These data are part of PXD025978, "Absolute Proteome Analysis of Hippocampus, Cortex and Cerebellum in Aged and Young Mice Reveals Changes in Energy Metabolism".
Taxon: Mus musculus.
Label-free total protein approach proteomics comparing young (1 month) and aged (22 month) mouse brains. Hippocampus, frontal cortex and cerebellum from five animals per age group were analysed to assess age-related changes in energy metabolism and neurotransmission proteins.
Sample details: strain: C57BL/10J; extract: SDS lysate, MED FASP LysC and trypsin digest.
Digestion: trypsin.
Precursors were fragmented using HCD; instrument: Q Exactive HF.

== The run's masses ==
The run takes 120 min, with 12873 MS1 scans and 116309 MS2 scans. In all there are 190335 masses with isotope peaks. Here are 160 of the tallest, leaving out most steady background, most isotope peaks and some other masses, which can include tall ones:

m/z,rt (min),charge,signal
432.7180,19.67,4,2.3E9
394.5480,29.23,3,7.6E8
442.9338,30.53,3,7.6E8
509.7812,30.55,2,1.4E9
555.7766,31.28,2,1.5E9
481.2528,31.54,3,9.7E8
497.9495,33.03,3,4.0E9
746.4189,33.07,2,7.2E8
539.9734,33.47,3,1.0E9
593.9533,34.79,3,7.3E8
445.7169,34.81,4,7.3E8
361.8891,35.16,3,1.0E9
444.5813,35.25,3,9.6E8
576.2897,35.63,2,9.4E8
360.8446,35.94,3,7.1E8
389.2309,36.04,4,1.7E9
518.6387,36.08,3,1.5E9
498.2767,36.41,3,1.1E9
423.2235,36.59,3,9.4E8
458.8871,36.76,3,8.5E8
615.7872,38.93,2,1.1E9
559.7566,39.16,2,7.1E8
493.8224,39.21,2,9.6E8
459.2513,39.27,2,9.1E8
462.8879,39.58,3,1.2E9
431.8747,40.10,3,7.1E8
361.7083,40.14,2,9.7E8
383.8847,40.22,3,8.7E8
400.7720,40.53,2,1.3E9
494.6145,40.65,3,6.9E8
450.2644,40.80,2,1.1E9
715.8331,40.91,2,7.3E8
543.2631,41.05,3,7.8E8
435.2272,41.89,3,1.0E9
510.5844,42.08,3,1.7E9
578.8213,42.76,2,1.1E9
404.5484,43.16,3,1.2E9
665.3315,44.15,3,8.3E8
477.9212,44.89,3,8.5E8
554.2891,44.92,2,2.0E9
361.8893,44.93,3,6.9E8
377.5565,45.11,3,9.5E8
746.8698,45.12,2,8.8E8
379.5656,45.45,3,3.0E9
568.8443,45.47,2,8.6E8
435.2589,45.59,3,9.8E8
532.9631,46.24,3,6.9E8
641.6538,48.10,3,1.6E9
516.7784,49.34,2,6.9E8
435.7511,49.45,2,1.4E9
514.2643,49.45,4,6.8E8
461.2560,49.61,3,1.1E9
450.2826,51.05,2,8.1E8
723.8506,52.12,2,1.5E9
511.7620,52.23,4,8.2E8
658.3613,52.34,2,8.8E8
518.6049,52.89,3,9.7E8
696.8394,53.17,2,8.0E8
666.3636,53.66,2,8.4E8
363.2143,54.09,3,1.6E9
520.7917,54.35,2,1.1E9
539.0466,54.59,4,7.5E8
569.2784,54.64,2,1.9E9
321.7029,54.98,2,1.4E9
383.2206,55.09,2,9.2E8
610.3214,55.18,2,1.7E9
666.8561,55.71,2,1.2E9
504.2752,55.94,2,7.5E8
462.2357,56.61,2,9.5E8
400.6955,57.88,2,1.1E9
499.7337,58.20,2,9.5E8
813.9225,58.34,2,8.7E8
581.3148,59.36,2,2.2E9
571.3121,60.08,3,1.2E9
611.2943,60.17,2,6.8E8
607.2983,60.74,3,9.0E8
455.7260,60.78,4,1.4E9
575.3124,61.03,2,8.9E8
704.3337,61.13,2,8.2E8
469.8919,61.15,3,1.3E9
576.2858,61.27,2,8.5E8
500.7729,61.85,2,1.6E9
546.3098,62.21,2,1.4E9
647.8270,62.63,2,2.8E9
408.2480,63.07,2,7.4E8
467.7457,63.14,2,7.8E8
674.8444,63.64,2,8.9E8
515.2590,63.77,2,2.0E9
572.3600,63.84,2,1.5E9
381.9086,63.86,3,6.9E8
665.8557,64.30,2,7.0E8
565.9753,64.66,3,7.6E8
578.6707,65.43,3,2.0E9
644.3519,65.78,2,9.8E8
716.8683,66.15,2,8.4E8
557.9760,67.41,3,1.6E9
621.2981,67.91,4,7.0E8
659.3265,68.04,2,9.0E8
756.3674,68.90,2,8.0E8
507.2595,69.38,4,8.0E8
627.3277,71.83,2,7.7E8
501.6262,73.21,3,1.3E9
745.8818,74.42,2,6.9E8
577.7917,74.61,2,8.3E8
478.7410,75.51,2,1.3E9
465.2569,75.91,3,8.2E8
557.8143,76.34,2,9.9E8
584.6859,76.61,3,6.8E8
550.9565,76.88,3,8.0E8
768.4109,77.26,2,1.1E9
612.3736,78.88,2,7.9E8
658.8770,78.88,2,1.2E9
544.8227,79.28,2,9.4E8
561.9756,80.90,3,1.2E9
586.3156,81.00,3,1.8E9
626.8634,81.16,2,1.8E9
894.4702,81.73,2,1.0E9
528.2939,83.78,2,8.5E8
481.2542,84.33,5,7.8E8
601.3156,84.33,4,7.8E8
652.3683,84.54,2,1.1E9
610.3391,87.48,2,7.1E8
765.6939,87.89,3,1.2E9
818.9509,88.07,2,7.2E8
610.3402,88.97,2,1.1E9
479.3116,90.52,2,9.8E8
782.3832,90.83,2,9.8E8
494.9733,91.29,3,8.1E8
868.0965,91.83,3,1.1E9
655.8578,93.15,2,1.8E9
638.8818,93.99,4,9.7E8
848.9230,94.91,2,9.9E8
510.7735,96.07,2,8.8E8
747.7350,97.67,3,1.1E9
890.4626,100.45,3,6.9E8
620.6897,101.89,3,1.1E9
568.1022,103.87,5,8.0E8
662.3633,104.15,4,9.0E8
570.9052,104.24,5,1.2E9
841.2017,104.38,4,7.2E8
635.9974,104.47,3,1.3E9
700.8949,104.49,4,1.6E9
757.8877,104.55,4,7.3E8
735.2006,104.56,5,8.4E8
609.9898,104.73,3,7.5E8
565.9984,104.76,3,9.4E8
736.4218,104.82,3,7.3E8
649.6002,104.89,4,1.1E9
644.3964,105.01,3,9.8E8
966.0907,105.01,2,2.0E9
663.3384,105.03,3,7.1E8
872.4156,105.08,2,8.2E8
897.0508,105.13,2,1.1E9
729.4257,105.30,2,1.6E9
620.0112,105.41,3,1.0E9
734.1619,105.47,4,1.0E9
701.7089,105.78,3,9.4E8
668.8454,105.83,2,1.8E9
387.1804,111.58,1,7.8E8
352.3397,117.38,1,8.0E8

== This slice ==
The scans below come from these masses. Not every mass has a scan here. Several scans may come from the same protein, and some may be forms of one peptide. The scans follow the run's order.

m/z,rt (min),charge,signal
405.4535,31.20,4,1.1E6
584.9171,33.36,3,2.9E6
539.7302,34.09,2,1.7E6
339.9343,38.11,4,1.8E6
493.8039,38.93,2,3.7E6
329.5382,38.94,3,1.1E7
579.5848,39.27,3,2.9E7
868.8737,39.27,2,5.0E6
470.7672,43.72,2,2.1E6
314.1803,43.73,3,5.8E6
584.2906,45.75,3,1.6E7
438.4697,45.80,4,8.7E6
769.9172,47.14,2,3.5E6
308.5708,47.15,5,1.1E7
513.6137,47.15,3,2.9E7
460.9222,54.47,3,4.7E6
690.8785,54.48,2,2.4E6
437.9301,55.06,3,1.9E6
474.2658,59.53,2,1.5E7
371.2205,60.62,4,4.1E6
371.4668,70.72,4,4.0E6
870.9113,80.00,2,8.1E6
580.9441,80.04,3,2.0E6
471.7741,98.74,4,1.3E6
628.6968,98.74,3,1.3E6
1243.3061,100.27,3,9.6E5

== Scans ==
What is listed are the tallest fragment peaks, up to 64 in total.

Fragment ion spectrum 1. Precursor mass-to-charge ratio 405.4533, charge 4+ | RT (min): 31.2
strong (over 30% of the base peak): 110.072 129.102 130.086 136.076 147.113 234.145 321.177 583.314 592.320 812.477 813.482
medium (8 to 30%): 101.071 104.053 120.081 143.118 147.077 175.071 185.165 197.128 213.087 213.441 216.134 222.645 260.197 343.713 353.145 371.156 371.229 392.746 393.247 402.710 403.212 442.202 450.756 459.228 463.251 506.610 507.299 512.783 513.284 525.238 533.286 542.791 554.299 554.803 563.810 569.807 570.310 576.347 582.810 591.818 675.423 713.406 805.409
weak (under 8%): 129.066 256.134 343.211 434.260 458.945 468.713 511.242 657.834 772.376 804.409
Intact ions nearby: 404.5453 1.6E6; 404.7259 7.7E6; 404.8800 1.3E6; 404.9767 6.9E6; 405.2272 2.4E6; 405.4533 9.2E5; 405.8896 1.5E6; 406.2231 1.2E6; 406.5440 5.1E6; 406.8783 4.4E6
Labelled peaks: none made
Proposed peptide: unassigned

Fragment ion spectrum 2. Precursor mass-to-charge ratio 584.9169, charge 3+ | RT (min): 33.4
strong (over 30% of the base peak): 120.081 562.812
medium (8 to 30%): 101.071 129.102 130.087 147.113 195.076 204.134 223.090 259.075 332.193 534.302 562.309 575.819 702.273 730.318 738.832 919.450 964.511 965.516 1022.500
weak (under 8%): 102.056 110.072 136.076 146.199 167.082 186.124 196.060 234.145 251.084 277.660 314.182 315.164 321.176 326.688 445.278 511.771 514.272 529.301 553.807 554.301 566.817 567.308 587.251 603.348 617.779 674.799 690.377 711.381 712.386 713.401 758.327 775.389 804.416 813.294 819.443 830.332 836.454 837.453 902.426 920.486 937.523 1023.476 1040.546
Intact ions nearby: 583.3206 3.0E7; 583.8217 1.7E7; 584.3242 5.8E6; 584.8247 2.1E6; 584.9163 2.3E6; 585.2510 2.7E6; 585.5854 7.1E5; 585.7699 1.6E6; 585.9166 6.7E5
Labelled peaks: 120.08 -> immonium F | 129.10 -> y1-H2O | 147.11 -> y1 | 101.07 -> immonium Q | 738.83 -> y12 2+ | 702.27 -> y6 | 130.09 -> y1-NH3 | 730.32 -> y12-NH3 2+ | 259.08 -> b2-H2O | 830.33 -> y7 | 136.08 -> immonium Y | 321.18 -> y3 | 234.15 -> y2 | 674.80 -> y11 2+ | 587.25 -> y5 | 758.33 -> b6-H2O | 617.78 -> y10 2+ | 102.06 -> a1
Proposed peptide: EM[+15.9949]QNRTFQDCYSSK (99%)
Protein: Enoyl-CoA hydratase, mitochondrial (Echs1, Q8BH95)
Further peaks fit a co-eluting peptide: FCDNSSAIQGK [z=2] - 204.13 -> y2 | 251.08 -> b2 | 332.19 -> y3 | 445.28 -> y4 | 603.35 -> y6 | 690.38 -> y7 | 804.42 -> y8 | 919.45 -> y9

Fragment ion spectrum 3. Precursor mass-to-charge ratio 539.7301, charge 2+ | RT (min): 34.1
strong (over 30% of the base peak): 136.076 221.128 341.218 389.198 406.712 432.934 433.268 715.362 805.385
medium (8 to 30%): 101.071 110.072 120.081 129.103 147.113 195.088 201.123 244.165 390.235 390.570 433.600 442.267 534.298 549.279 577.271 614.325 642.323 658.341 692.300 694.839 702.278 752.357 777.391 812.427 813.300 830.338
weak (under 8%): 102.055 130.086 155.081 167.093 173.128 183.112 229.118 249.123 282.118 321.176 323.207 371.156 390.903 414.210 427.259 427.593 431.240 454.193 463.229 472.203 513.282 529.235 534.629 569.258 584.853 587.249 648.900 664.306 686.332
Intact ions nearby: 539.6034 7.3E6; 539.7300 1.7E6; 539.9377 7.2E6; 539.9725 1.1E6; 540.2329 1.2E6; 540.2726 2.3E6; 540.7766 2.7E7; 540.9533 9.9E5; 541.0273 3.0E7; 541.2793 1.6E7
Relative to scan 2, this peptide measures about 674.28 Da lighter. Shared peaks include that scan's y1, y3, y5, y6 and y7.
Labelled peaks: 136.08 -> immonium Y | 221.13 -> a2 | 147.11 -> y1 | 129.10 -> y1-H2O | 830.34 -> y7 | 101.07 -> immonium Q | 120.08 -> immonium F | 813.30 -> y7-NH3 | 702.28 -> y6 | 321.18 -> y3 | 130.09 -> y1-NH3 | 249.12 -> b2 | 587.25 -> y5
Proposed peptide: TFQDCYSSK (99%)
Protein: Enoyl-CoA hydratase, mitochondrial (Echs1, Q8BH95)

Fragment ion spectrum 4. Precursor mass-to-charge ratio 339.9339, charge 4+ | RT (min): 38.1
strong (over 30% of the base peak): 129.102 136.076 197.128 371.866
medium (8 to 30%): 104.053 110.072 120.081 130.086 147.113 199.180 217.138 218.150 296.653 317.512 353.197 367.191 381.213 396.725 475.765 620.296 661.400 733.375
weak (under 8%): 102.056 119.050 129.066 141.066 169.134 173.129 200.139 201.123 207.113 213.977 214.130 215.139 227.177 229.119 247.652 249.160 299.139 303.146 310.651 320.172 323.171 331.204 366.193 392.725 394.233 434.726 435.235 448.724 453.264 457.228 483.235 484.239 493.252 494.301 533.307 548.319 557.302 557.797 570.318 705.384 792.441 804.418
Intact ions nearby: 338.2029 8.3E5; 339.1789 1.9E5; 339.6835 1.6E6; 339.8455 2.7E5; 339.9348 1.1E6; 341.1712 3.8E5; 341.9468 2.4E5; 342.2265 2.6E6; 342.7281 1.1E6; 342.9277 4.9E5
Labelled peaks: 136.08 -> immonium Y | 371.87 -> y8 3+ | 129.10 -> y1-H2O | 147.11 -> y1 | 130.09 -> y1-NH3 | 475.77 -> y7 2+ | 381.21 -> y3 | 218.15 -> y2 | 620.30 -> internal YYRH | 110.07 -> immonium H | 317.51 -> y7 3+ | 457.23 -> internal YRH | 557.30 -> y8 2+ | 570.32 -> internal YRHI | 201.12 -> y2-NH3 | 247.65 -> y4 2+ | 394.23 -> y6 2+ | 102.06 -> a1 | 494.30 -> y4 | 483.24 -> internal YYR | 200.14 -> y2-H2O | 320.17 -> internal YR | 215.14 -> a2
Proposed peptide: ELYYRHIYAK as its M+1 isotope (99%)
Protein: Eukaryotic translation initiation factor 3 subunit L (Eif3l, Q8QZY1)

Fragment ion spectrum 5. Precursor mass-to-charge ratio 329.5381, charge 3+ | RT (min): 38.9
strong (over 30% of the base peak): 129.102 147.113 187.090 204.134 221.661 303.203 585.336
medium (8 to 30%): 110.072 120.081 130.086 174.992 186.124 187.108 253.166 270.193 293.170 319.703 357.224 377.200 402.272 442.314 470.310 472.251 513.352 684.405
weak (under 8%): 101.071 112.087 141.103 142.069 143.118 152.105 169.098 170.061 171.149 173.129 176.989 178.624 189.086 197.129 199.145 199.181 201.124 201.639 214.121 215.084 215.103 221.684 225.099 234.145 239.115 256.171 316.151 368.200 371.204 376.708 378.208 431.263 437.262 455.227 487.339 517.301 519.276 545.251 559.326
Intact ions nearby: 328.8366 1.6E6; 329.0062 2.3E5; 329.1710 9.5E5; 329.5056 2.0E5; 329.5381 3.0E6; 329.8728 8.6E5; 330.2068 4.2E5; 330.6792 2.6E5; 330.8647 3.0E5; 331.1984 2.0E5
Labelled peaks: 585.34 -> b5 | 204.13 -> y2 | 303.20 -> y3 | 129.10 -> y1-H2O | 147.11 -> y1 | 130.09 -> y1-NH3 | 472.25 -> internal RSLD | 186.12 -> y2-H2O | 187.11 -> y2-NH3 | 357.22 -> b3 | 253.17 -> b2-NH3 | 470.31 -> b4 | 402.27 -> y4 | 684.41 -> b6 | 270.19 -> b2 | 442.31 -> a4 | 293.17 -> b5 2+ | 517.30 -> y5 | 152.11 -> y3 2+ | 173.13 -> internal SL-CO | 171.15 -> internal VV-CO | 215.10 -> internal DV | 201.12 -> internal SL | 112.09 -> immonium R-NH3 | 316.15 -> internal SLD | 437.26 -> y8 2+ | 199.15 -> internal VV | 201.64 -> y4 2+
Proposed peptide: IRSLDVVGK (99%)
Protein: 5'-AMP-activated protein kinase catalytic subunit alpha-1 (Prkaa1, Q5EG47) (or a close relative)

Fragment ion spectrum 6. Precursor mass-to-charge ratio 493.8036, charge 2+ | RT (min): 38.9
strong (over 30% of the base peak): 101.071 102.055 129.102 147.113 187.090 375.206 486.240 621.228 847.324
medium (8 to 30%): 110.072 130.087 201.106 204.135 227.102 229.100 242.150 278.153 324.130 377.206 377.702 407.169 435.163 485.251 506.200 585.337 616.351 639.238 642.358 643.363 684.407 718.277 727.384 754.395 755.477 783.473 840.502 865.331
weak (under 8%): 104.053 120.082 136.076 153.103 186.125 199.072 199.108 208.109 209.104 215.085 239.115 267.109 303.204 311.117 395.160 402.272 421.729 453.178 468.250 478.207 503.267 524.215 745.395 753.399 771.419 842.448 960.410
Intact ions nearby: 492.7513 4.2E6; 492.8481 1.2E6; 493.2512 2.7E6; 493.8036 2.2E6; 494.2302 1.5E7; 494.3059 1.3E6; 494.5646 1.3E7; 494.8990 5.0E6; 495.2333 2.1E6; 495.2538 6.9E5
Same neutral mass as scan 5, at another charge and at about the same time. The peaks in common include that scan's b5, b6, y1, y2, y3 and y4.
Labelled peaks: 147.11 -> y1 | 129.10 -> y1-H2O | 204.14 -> y2 | 130.09 -> y1-NH3 | 585.34 -> b5 | 684.41 -> b6 | 783.47 -> b7 | 840.50 -> b8 | 755.48 -> a7 | 186.13 -> y2-H2O | 303.20 -> y3 | 402.27 -> y4
Proposed peptide: IRSLDVVGK (99%)
Protein: 5'-AMP-activated protein kinase catalytic subunit alpha-1 (Prkaa1, Q5EG47) (or a close relative)
Further peaks fit a co-eluting peptide: EDAHADPEIQPMK [z=3] - 278.15 -> y2 | 375.21 -> y3 | 453.18 -> b4 | 503.27 -> y4 | 524.22 -> b5 | 616.35 -> y5 | 639.24 -> b6 | 745.40 -> y6 | 842.45 -> y7 | 865.33 -> b8

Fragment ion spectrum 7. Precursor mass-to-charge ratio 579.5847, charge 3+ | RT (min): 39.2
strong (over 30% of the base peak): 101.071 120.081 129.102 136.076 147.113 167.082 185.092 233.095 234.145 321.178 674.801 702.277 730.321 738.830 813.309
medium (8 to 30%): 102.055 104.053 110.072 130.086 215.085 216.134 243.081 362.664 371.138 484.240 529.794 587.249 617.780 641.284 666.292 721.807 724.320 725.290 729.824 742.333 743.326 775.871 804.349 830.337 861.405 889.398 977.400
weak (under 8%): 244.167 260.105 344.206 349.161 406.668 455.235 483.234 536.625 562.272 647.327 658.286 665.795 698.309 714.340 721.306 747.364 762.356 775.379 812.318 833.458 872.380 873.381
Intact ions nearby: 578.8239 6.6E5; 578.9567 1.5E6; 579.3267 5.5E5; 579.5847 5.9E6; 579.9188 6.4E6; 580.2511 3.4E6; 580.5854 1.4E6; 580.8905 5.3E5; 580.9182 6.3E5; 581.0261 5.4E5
Relative to scan 2, the neutral mass is about 16.00 Da lighter. The peaks in common include that scan's y2, y3, y5, y6, y7, y10 2+, y11 2+ and y12 2+.
Labelled peaks: 120.08 -> immonium F | 101.07 -> immonium Q | 702.28 -> y6 | 738.83 -> y12 2+ | 674.80 -> y11 2+ | 233.10 -> a2 | 321.18 -> y3 | 730.32 -> y12-NH3 2+ | 147.11 -> y1 | 129.10 -> y1-H2O | 813.31 -> y7-NH3 | 234.15 -> y2 | 136.08 -> immonium Y | 742.33 -> b6-H2O | 587.25 -> y5 | 830.34 -> y7 | 243.08 -> b2-H2O | 889.40 -> b7-H2O | 130.09 -> y1-NH3 | 371.14 -> b3-H2O | 484.24 -> y4 | 617.78 -> y10 2+ | 102.06 -> a1 | 666.29 -> y11-NH3 2+ | 104.05 -> immonium M | 641.28 -> b5-H2O | 977.40 -> y8 | 216.13 -> y2-H2O | 729.82 -> y12-H2O 2+ | 804.35 -> y13 2+ | 260.11 -> internal MQ | 812.32 -> y7-H2O | 406.67 -> y7-H2O 2+ | 665.80 -> y11-H2O 2+
Proposed peptide: EMQNRTFQDCYSSK (99%)
Protein: Enoyl-CoA hydratase, mitochondrial (Echs1, Q8BH95)

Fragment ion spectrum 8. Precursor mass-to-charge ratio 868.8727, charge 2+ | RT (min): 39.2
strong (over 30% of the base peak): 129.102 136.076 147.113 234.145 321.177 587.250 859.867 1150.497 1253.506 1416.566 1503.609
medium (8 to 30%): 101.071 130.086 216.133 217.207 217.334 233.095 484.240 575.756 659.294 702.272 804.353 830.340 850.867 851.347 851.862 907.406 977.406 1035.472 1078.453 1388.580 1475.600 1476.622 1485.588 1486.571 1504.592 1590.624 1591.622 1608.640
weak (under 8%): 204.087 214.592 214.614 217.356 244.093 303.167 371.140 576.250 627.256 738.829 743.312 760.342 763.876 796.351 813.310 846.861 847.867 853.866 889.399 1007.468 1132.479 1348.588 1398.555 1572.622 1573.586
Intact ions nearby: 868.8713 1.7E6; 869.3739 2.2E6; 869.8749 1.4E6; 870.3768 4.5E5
The same neutral mass as scan 7, in a different charge state and at about the same time. Recurring here: scan 7's y3, y4, y5, y6, y7, y8, y12 2+ and y13 2+.
Labelled peaks: 859.87 -> parent-H2O 2+ | 234.15 -> y2 | 321.18 -> y3 | 1150.50 -> b9 | 129.10 -> y1-H2O | 587.25 -> y5 | 147.11 -> y1 | 1416.57 -> b11 | 136.08 -> immonium Y | 1253.51 -> b10 | 1503.61 -> b12 | 1035.47 -> b8 | 484.24 -> y4 | 804.35 -> y13 2+ | 130.09 -> y1-NH3 | 216.13 -> y2-H2O | 1388.58 -> a11 | 702.27 -> y6 | 1591.62 -> b13 M+1 | 907.41 -> b7 | 1590.62 -> b13 | 233.10 -> a2 | 1475.60 -> a12 | 830.34 -> y7 | 101.07 -> immonium Q | 1078.45 -> y9 | 1485.59 -> b12-H2O | 977.41 -> y8 | 1486.57 -> b12-NH3 | 659.29 -> b5 | 575.76 -> b9 2+ | 1348.59 -> y11 | 244.09 -> internal QD | 371.14 -> b3-H2O | 303.17 -> y3-H2O | 1572.62 -> b13-H2O | 743.31 -> b6-NH3 | 738.83 -> y12 2+ | 889.40 -> b7-H2O | 627.26 -> b10 2+ | 813.31 -> y7-NH3 | 760.34 -> b6 | 1007.47 -> a8 | 1398.56 -> b11-H2O | 1132.48 -> b9-H2O
Proposed peptide: EMQNRTFQDCYSSK (99%)
Protein: Enoyl-CoA hydratase, mitochondrial (Echs1, Q8BH95)

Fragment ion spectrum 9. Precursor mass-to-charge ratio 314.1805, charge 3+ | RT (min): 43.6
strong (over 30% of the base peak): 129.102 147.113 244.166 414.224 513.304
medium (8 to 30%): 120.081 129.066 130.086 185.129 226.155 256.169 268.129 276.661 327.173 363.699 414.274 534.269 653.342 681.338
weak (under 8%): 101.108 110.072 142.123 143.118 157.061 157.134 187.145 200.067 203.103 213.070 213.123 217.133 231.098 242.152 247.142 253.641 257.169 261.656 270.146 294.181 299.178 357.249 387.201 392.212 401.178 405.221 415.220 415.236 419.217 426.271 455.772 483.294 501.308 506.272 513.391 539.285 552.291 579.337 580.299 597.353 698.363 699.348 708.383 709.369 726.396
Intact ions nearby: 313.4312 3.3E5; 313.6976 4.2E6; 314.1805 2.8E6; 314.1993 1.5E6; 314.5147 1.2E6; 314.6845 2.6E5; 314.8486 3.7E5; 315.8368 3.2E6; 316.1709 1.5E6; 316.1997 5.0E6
Labelled peaks: 129.10 -> y1-H2O | 414.22 -> y6 2+ | 147.11 -> y1 | 130.09 -> y1-NH3 | 120.08 -> immonium F | 534.27 -> internal TERF | 363.70 -> y5 2+ | 387.20 -> internal TER | 726.40 -> y5 | 405.22 -> y6-H2O 2+ | 597.35 -> y4 | 101.11 -> immonium K | 187.15 -> a2 | 294.18 -> y2 | 709.37 -> y5-NH3 | 708.38 -> y5-H2O | 299.18 -> y4 2+ | 579.34 -> y4-H2O
Proposed peptide: LTERFFK (99%)
Protein: Eukaryotic translation initiation factor 3 subunit L (Eif3l, Q8QZY1)

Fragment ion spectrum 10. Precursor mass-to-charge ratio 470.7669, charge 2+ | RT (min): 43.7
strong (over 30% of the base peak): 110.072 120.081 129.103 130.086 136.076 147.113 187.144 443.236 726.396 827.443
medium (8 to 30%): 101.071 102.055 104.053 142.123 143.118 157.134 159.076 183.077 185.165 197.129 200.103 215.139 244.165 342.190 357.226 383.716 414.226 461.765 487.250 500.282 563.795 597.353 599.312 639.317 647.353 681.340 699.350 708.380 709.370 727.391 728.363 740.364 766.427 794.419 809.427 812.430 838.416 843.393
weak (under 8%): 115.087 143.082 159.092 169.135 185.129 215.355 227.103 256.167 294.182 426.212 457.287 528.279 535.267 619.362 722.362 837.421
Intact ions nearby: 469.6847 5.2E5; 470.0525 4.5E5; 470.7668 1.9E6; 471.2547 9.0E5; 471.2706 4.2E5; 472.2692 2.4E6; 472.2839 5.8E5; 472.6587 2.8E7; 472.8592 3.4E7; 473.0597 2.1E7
The same neutral mass as scan 9, in a different charge state and at about the same time. The peaks in common include that scan's y1, y2, y4, y5 and y6 2+.
Labelled peaks: 827.44 -> y6 | 187.14 -> a2 | 129.10 -> y1-H2O | 147.11 -> y1 | 130.09 -> y1-NH3 | 120.08 -> immonium F | 726.40 -> y5 | 794.42 -> b6 | 414.23 -> y6 2+ | 215.14 -> b2 | 766.43 -> a6 | 102.06 -> immonium E | 461.77 -> parent-H2O 2+ | 809.43 -> y6-H2O | 500.28 -> b4 | 647.35 -> b5 | 197.13 -> b2-H2O | 708.38 -> y5-H2O | 597.35 -> y4 | 709.37 -> y5-NH3 | 294.18 -> y2 | 619.36 -> a5
Proposed peptide: LTERFFK (99%)
Protein: Eukaryotic translation initiation factor 3 subunit L (Eif3l, Q8QZY1)

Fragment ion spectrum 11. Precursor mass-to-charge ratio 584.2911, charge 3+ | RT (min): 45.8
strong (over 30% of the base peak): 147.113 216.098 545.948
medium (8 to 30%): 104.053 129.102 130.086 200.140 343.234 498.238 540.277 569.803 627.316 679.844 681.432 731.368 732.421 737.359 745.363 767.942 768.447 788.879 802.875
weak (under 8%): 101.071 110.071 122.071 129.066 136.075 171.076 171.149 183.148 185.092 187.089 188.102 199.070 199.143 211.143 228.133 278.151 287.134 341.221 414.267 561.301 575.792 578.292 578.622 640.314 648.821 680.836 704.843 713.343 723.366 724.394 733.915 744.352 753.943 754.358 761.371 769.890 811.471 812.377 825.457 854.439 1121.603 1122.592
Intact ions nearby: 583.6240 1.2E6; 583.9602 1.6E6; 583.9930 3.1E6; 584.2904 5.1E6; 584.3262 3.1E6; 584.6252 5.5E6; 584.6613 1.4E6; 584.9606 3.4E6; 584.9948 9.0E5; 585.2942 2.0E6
Labelled peaks: 545.95 -> y15 3+ | 147.11 -> y1 | 129.10 -> y1-H2O | 569.80 -> b11 2+ | 130.09 -> y1-NH3 | 627.32 -> b12 2+ | 737.36 -> b14 2+ | 498.24 -> y4 | 104.05 -> immonium M | 802.88 -> b15 2+ | 578.62 -> parent-NH3 3+ | 185.09 -> a2 | 704.84 -> y13-NH3 2+ | 640.31 -> y12-NH3 2+ | 761.37 -> y14-NH3 2+ | 769.89 -> y14 2+ | 713.34 -> y13 2+ | 648.82 -> y12 2+ | 578.29 -> parent-H2O 3+ | 136.08 -> immonium Y | 278.15 -> y2
Proposed peptide: DPLEGRVGRASDYGMK (90%)
Protein: Malectin (Mlec, Q6ZQI3)

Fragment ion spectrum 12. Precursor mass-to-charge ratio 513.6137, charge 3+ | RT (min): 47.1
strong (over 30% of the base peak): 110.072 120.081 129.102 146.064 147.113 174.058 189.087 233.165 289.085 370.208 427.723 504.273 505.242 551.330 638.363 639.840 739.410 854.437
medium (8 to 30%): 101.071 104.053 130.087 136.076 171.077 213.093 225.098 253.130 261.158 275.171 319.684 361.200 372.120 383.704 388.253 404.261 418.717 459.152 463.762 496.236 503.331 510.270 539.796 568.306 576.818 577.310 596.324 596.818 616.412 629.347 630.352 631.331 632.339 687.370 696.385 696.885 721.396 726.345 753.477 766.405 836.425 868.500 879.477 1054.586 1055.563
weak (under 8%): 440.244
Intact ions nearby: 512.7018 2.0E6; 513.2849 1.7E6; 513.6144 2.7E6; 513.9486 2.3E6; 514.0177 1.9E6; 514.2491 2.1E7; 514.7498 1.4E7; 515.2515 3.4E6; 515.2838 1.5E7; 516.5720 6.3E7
Labelled peaks: 120.08 -> immonium F | 639.84 -> y10 2+ | 110.07 -> immonium H | 233.17 -> a2 | 147.11 -> y1 | 129.10 -> y1-H2O | 130.09 -> y1-NH3 | 1054.59 -> y8 | 596.32 -> y9 2+ | 696.89 -> y11 2+ M+1 | 503.33 -> y4 | 753.48 -> y6 | 696.39 -> y11 2+ | 868.50 -> y7 | 616.41 -> y5 | 261.16 -> b2 | 687.37 -> y11-H2O 2+ | 631.33 -> y10-NH3 2+
Proposed peptide: FLSHWDHITRVK (99%)
Protein: Enoyl-CoA hydratase, mitochondrial (Echs1, Q8BH95)

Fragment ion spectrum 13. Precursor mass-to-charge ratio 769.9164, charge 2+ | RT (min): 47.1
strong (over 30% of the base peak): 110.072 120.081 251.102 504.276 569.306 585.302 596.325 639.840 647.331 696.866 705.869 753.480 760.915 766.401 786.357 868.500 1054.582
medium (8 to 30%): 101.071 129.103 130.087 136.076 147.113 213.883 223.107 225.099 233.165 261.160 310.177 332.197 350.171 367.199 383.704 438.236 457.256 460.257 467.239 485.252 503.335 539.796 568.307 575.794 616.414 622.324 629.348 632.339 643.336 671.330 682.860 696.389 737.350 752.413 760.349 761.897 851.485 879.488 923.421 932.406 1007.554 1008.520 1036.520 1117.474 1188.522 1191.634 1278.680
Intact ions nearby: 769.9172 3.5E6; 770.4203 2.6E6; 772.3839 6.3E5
The same neutral mass as scan 12, in a different charge state and at about the same time. Shared peaks include scan 12's y4, y5, y6, y7, y8, y9 2+, y10 2+ and y11 2+.
Labelled peaks: 639.84 -> y10 2+ | 753.48 -> y6 | 1054.58 -> y8 | 110.07 -> immonium H | 868.50 -> y7 | 760.92 -> parent-H2O 2+ | 596.33 -> y9 2+ | 696.87 -> b11 2+ | 647.33 -> b10 2+ | 786.36 -> b6 | 120.08 -> immonium F | 129.10 -> y1-H2O | 147.11 -> y1 | 503.34 -> y4 | 233.17 -> a2 | 1278.68 -> y10 | 225.10 -> internal SH | 485.25 -> b4 | 616.41 -> y5 | 696.39 -> y11 2+ | 457.26 -> a4 | 671.33 -> b5 | 851.49 -> y7-NH3 | 130.09 -> y1-NH3 | 467.24 -> b4-H2O | 643.34 -> a5 | 923.42 -> b7 | 1191.63 -> y9 | 261.16 -> b2
Proposed peptide: FLSHWDHITRVK (99%)
Protein: Enoyl-CoA hydratase, mitochondrial (Echs1, Q8BH95)

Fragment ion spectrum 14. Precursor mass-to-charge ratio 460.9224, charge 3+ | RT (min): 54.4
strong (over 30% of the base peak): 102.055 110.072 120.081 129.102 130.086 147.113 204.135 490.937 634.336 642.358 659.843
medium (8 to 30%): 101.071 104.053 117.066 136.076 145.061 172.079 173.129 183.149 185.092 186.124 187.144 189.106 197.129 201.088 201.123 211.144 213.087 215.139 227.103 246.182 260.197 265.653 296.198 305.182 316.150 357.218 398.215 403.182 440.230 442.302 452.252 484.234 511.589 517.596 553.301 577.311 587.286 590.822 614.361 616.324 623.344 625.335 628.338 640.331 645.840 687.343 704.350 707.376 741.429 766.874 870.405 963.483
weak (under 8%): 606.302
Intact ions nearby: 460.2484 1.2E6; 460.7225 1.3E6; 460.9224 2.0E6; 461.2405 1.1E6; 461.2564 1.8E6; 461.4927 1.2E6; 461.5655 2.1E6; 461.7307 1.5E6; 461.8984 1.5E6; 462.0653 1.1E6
Labelled peaks: 634.34 -> y12 2+ | 147.11 -> y1 | 120.08 -> immonium F | 129.10 -> y1-H2O | 130.09 -> y1-NH3 | 642.36 -> b6 | 204.14 -> y2 | 102.06 -> immonium E | 590.82 -> y11 2+ | 173.13 -> a2 | 305.18 -> y3 | 201.12 -> b2 | 316.15 -> internal EVS | 640.33 -> y6 | 452.25 -> y4 | 553.30 -> y5 | 625.34 -> b6-NH3 | 741.43 -> b7 | 186.12 -> y2-H2O | 614.36 -> a6
Proposed peptide: LSVRGEVSTFTGK (99%)
Protein: Malectin (Mlec, Q6ZQI3)

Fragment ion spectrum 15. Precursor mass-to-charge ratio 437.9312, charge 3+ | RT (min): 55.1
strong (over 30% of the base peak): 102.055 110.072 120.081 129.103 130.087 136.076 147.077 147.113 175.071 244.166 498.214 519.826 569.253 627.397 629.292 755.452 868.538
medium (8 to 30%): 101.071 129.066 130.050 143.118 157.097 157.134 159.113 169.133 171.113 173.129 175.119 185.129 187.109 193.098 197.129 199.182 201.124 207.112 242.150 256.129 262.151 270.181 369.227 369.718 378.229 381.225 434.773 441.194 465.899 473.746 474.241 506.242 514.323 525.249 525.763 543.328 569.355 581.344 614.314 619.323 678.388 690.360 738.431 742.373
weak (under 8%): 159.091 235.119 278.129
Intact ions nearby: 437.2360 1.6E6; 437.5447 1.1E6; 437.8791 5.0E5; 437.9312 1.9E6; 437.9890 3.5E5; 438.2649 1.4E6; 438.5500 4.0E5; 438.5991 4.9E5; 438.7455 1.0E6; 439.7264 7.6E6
Labelled peaks: 755.45 -> y6 | 147.08 -> a2 | 129.10 -> y1-H2O | 627.40 -> y5 | 147.11 -> y1 | 519.83 -> y9 2+ | 130.09 -> y1-NH3 | 244.17 -> y2 | 175.07 -> b2 | 868.54 -> y7 | 101.07 -> immonium Q | 434.77 -> y7 2+ | 569.36 -> y10 2+ | 738.43 -> y6-NH3 | 270.18 -> internal VGL | 256.13 -> b3-H2O | 378.23 -> y6 2+ | 369.72 -> y6-NH3 2+
Proposed peptide: SSVGLIQLNRPK (99%)
Protein: Enoyl-CoA hydratase, mitochondrial (Echs1, Q8BH95)

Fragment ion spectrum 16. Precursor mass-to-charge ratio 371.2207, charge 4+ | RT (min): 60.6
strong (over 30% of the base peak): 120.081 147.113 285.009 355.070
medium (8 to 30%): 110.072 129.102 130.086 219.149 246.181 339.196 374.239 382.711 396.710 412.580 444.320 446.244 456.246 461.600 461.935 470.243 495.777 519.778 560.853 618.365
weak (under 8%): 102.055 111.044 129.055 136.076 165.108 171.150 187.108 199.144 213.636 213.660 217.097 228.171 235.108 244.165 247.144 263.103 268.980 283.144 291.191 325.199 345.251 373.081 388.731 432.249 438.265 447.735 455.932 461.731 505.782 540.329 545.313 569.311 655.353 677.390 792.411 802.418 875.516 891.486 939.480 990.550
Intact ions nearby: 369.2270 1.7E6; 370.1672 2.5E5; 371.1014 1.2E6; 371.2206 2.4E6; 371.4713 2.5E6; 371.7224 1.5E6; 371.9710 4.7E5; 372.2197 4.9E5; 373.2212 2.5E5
Labelled peaks: 120.08 -> immonium F | 147.11 -> y1 | 129.10 -> y1-H2O | 130.09 -> y1-NH3 | 110.07 -> immonium H | 618.37 -> y11 2+ | 246.18 -> y2 | 519.78 -> b9 2+ | 374.24 -> y10 3+ | 560.85 -> y10 2+ | 219.15 -> a2 | 461.94 -> y12 3+ M+1 | 412.58 -> y11 3+ | 461.60 -> y12 3+ | 444.32 -> y4 | 345.25 -> y3 | 199.14 -> internal VV | 235.11 -> internal FD-CO | 263.10 -> internal FD | 171.15 -> internal VV-CO | 569.31 -> b10 2+ | 291.19 -> y5 2+ | 228.17 -> y2-H2O | 247.14 -> b2
Proposed peptide: VFDVRLNGHVVVK (99%)
Protein: Malectin (Mlec, Q6ZQI3)

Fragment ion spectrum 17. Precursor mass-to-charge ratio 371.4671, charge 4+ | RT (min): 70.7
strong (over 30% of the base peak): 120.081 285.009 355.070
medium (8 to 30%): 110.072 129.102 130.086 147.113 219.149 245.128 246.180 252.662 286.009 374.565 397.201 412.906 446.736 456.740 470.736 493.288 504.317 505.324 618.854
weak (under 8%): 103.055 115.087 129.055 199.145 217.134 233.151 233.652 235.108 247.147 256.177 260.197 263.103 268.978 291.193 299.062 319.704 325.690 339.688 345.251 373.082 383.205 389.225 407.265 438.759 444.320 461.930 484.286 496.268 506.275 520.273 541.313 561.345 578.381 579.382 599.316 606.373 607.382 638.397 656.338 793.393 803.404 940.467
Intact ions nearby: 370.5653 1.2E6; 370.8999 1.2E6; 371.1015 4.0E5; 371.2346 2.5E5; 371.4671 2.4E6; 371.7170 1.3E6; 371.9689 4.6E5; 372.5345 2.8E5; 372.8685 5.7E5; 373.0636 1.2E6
Relative to scan 16, this peptide measures about 0.99 Da heavier. Shared peaks include scan 16's b2, y1, y2, y3, y4 and y5 2+. Shifted by that mass, divided by the ion's charge: that scan's b9 2+ to 520.27, y10 2+ to 561.35, y10 3+ to 374.57, y11 2+ to 618.85, y11 3+ to 412.91.
Labelled peaks: 120.08 -> immonium F | 129.10 -> y1-H2O | 147.11 -> y1 | 130.09 -> y1-NH3 | 110.07 -> immonium H | 618.85 -> y11 2+ | 374.57 -> y10 3+ | 246.18 -> y2 | 412.91 -> y11 3+ | 219.15 -> a2 | 247.15 -> b2 | 561.35 -> y10 2+ | 520.27 -> b9 2+ | 484.29 -> internal DVRL | 345.25 -> y3 | 461.93 -> y12 3+ | 444.32 -> y4 | 638.40 -> y6 | 319.70 -> y6 2+ | 291.19 -> y5 2+
Proposed peptide: VFDVRLN[+0.9840]GHVVVK (95%)
Protein: Malectin (Mlec, Q6ZQI3)

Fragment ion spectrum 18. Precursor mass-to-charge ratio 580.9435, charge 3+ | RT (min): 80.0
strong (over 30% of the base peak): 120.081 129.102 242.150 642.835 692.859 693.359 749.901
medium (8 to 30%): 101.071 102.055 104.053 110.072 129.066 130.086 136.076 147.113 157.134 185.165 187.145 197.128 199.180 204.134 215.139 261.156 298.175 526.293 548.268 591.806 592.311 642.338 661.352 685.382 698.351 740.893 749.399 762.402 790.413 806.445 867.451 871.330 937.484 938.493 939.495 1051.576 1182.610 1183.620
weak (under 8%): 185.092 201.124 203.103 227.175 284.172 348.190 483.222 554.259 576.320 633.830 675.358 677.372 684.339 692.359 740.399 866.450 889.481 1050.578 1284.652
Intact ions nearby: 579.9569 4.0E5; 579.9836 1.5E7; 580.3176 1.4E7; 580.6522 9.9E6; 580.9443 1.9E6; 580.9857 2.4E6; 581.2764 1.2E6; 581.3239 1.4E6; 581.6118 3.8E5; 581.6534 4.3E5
Labelled peaks: 120.08 -> immonium F | 129.10 -> y1-H2O | 147.11 -> y1 | 130.09 -> y1-NH3 | 104.05 -> immonium M | 548.27 -> y5 | 261.16 -> y2 | 102.06 -> a1 | 762.40 -> y7 | 661.35 -> y6 | 483.22 -> b5-H2O | 554.26 -> b6-H2O
Proposed peptide: ESVNAAFEMTLTEGNK (90%)
Protein: Enoyl-CoA hydratase, mitochondrial (Echs1, Q8BH95)
Further peaks fit a co-eluting peptide: GAILTTMLATRNFSGGK [z=3] - 129.07 -> b2 | 204.13 -> y2 | 242.15 -> b3 | 348.19 -> y4 | 866.45 -> y8 | 937.48 -> y9

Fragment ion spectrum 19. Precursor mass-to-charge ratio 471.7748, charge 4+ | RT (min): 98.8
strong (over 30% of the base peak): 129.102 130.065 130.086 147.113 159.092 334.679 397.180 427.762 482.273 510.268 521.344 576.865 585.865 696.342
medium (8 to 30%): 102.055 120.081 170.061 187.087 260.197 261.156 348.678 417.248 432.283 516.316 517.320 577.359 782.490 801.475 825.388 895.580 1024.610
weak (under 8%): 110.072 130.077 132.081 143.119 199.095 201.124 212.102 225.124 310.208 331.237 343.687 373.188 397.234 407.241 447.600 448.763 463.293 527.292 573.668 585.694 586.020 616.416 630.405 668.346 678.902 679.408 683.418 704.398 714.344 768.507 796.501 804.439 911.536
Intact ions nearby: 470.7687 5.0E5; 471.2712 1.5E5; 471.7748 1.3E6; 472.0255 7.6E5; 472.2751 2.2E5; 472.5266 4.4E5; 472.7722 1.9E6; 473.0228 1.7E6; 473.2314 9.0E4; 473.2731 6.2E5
Labelled peaks: 159.09 -> immonium W | 147.11 -> y1 | 521.34 -> y9 2+ | 510.27 -> b4-H2O | 585.87 -> y10 2+ | 129.10 -> y1-H2O | 397.18 -> b3-H2O | 696.34 -> b5-H2O | 130.09 -> y1-NH3 | 576.87 -> y10-H2O 2+ | 102.06 -> a1 | 825.39 -> b6-H2O | 260.20 -> y2 | 348.68 -> b5-H2O 2+ | 432.28 -> y4 | 804.44 -> b13-NH3 2+ | 679.41 -> y11 2+ M+1 | 678.90 -> y11 2+ | 331.24 -> y3 | 199.10 -> b3-H2O 2+ | 463.29 -> y8-NH3 2+
Proposed peptide: EERLWEVQRILTALK (99%)
Protein: RalA-binding protein 1 (Ralbp1, Q62172)

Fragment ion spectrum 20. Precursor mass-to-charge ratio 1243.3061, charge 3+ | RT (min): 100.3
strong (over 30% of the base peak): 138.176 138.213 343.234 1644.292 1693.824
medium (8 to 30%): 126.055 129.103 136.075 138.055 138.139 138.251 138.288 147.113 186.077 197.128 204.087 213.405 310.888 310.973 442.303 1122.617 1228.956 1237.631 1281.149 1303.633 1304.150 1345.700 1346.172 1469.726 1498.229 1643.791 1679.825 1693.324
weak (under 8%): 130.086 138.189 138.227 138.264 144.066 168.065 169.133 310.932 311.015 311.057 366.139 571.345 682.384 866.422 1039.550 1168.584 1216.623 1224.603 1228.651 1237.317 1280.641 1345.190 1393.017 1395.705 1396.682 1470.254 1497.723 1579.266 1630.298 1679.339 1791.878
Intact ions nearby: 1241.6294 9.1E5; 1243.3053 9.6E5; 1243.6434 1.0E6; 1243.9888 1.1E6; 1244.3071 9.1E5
Labelled peaks: 343.23 -> y3 | 1693.82 -> y28-H2O 2+ | 1644.29 -> b27 2+ M+1 | 1693.32 -> b28 2+ | 1643.79 -> b27 2+ | 147.11 -> y1 | 1122.62 -> b10 | 442.30 -> y4 | 1237.63 -> parent-NH3 3+ | 1498.23 -> b25 2+ M+1 | 136.08 -> immonium Y | 197.13 -> internal VP | 129.10 -> y1-H2O | 1303.63 -> y21 2+ | 1281.15 -> b21 2+ M+1 | 169.13 -> internal VP-CO | 1497.72 -> b25 2+ | 1579.27 -> b26 2+ | 1395.71 -> b23 2+ | 130.09 -> y1-NH3 | 1237.32 -> parent-H2O 3+ | 571.35 -> y5 | 1345.19 -> b22 2+ | 1168.58 -> y10 | 682.38 -> b12 2+ | 1280.64 -> b21 2+ | 1039.55 -> y9
Proposed peptide: LPILRSTPEDQILYQTERYNEETFGYEVPVK (90%)
Protein: Malectin (Mlec, Q6ZQI3)

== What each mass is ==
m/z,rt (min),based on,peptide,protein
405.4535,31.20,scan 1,unknown,-
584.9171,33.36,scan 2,EM[+15.9949]QNRTFQDCYSSK,Echs1
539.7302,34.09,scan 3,TFQDCYSSK,Echs1
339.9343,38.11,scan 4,ELYYRHIYAK as its M+1 isotope,Eif3l
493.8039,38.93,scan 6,IRSLDVVGK,Prkaa1 (or a close relative)
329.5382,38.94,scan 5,IRSLDVVGK,Prkaa1 (or a close relative)
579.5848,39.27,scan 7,EMQNRTFQDCYSSK,Echs1
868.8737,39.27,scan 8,EMQNRTFQDCYSSK,Echs1
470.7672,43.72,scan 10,LTERFFK,Eif3l
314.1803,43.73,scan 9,LTERFFK,Eif3l
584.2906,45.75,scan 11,DPLEGRVGRASDYGMK,Mlec
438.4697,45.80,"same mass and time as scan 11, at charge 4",DPLEGRVGRASDYGMK,Mlec
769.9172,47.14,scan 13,FLSHWDHITRVK,Echs1
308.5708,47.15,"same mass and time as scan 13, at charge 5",FLSHWDHITRVK,Echs1
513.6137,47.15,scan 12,FLSHWDHITRVK,Echs1
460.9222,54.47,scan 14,LSVRGEVSTFTGK,Mlec
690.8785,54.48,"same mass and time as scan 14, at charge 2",LSVRGEVSTFTGK,Mlec
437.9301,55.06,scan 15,SSVGLIQLNRPK,Echs1
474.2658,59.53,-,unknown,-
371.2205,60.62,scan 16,VFDVRLNGHVVVK,Mlec
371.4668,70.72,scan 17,VFDVRLN[+0.9840]GHVVVK,Mlec
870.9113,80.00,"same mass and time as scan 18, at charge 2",ESVNAAFEMTLTEGNK,Echs1
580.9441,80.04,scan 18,ESVNAAFEMTLTEGNK,Echs1
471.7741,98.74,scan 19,EERLWEVQRILTALK,Ralbp1
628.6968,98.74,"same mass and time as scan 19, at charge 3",EERLWEVQRILTALK,Ralbp1
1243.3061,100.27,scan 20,LPILRSTPEDQILYQTERYNEETFGYEVPVK,Mlec

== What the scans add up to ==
- Scans 2, 3, 7, 8, 12, 13, 15 and 18: 5 peptides of Enoyl-CoA hydratase, mitochondrial (Echs1, Q8BH95). These scans cover residues 45-56, 102-127 and 242-257 of its 290 residues.
- Scans 4, 9 and 10: 2 peptides of Eukaryotic translation initiation factor 3 subunit L (Eif3l, Q8QZY1). These scans cover residues 102-108 and 134-143 of its 564 residues.
- Scans 11, 14, 16, 17 and 20: 4 peptides of Malectin (Mlec, Q6ZQI3). These scans cover residues 69-115, 138-150 and 177-189 of its 291 residues.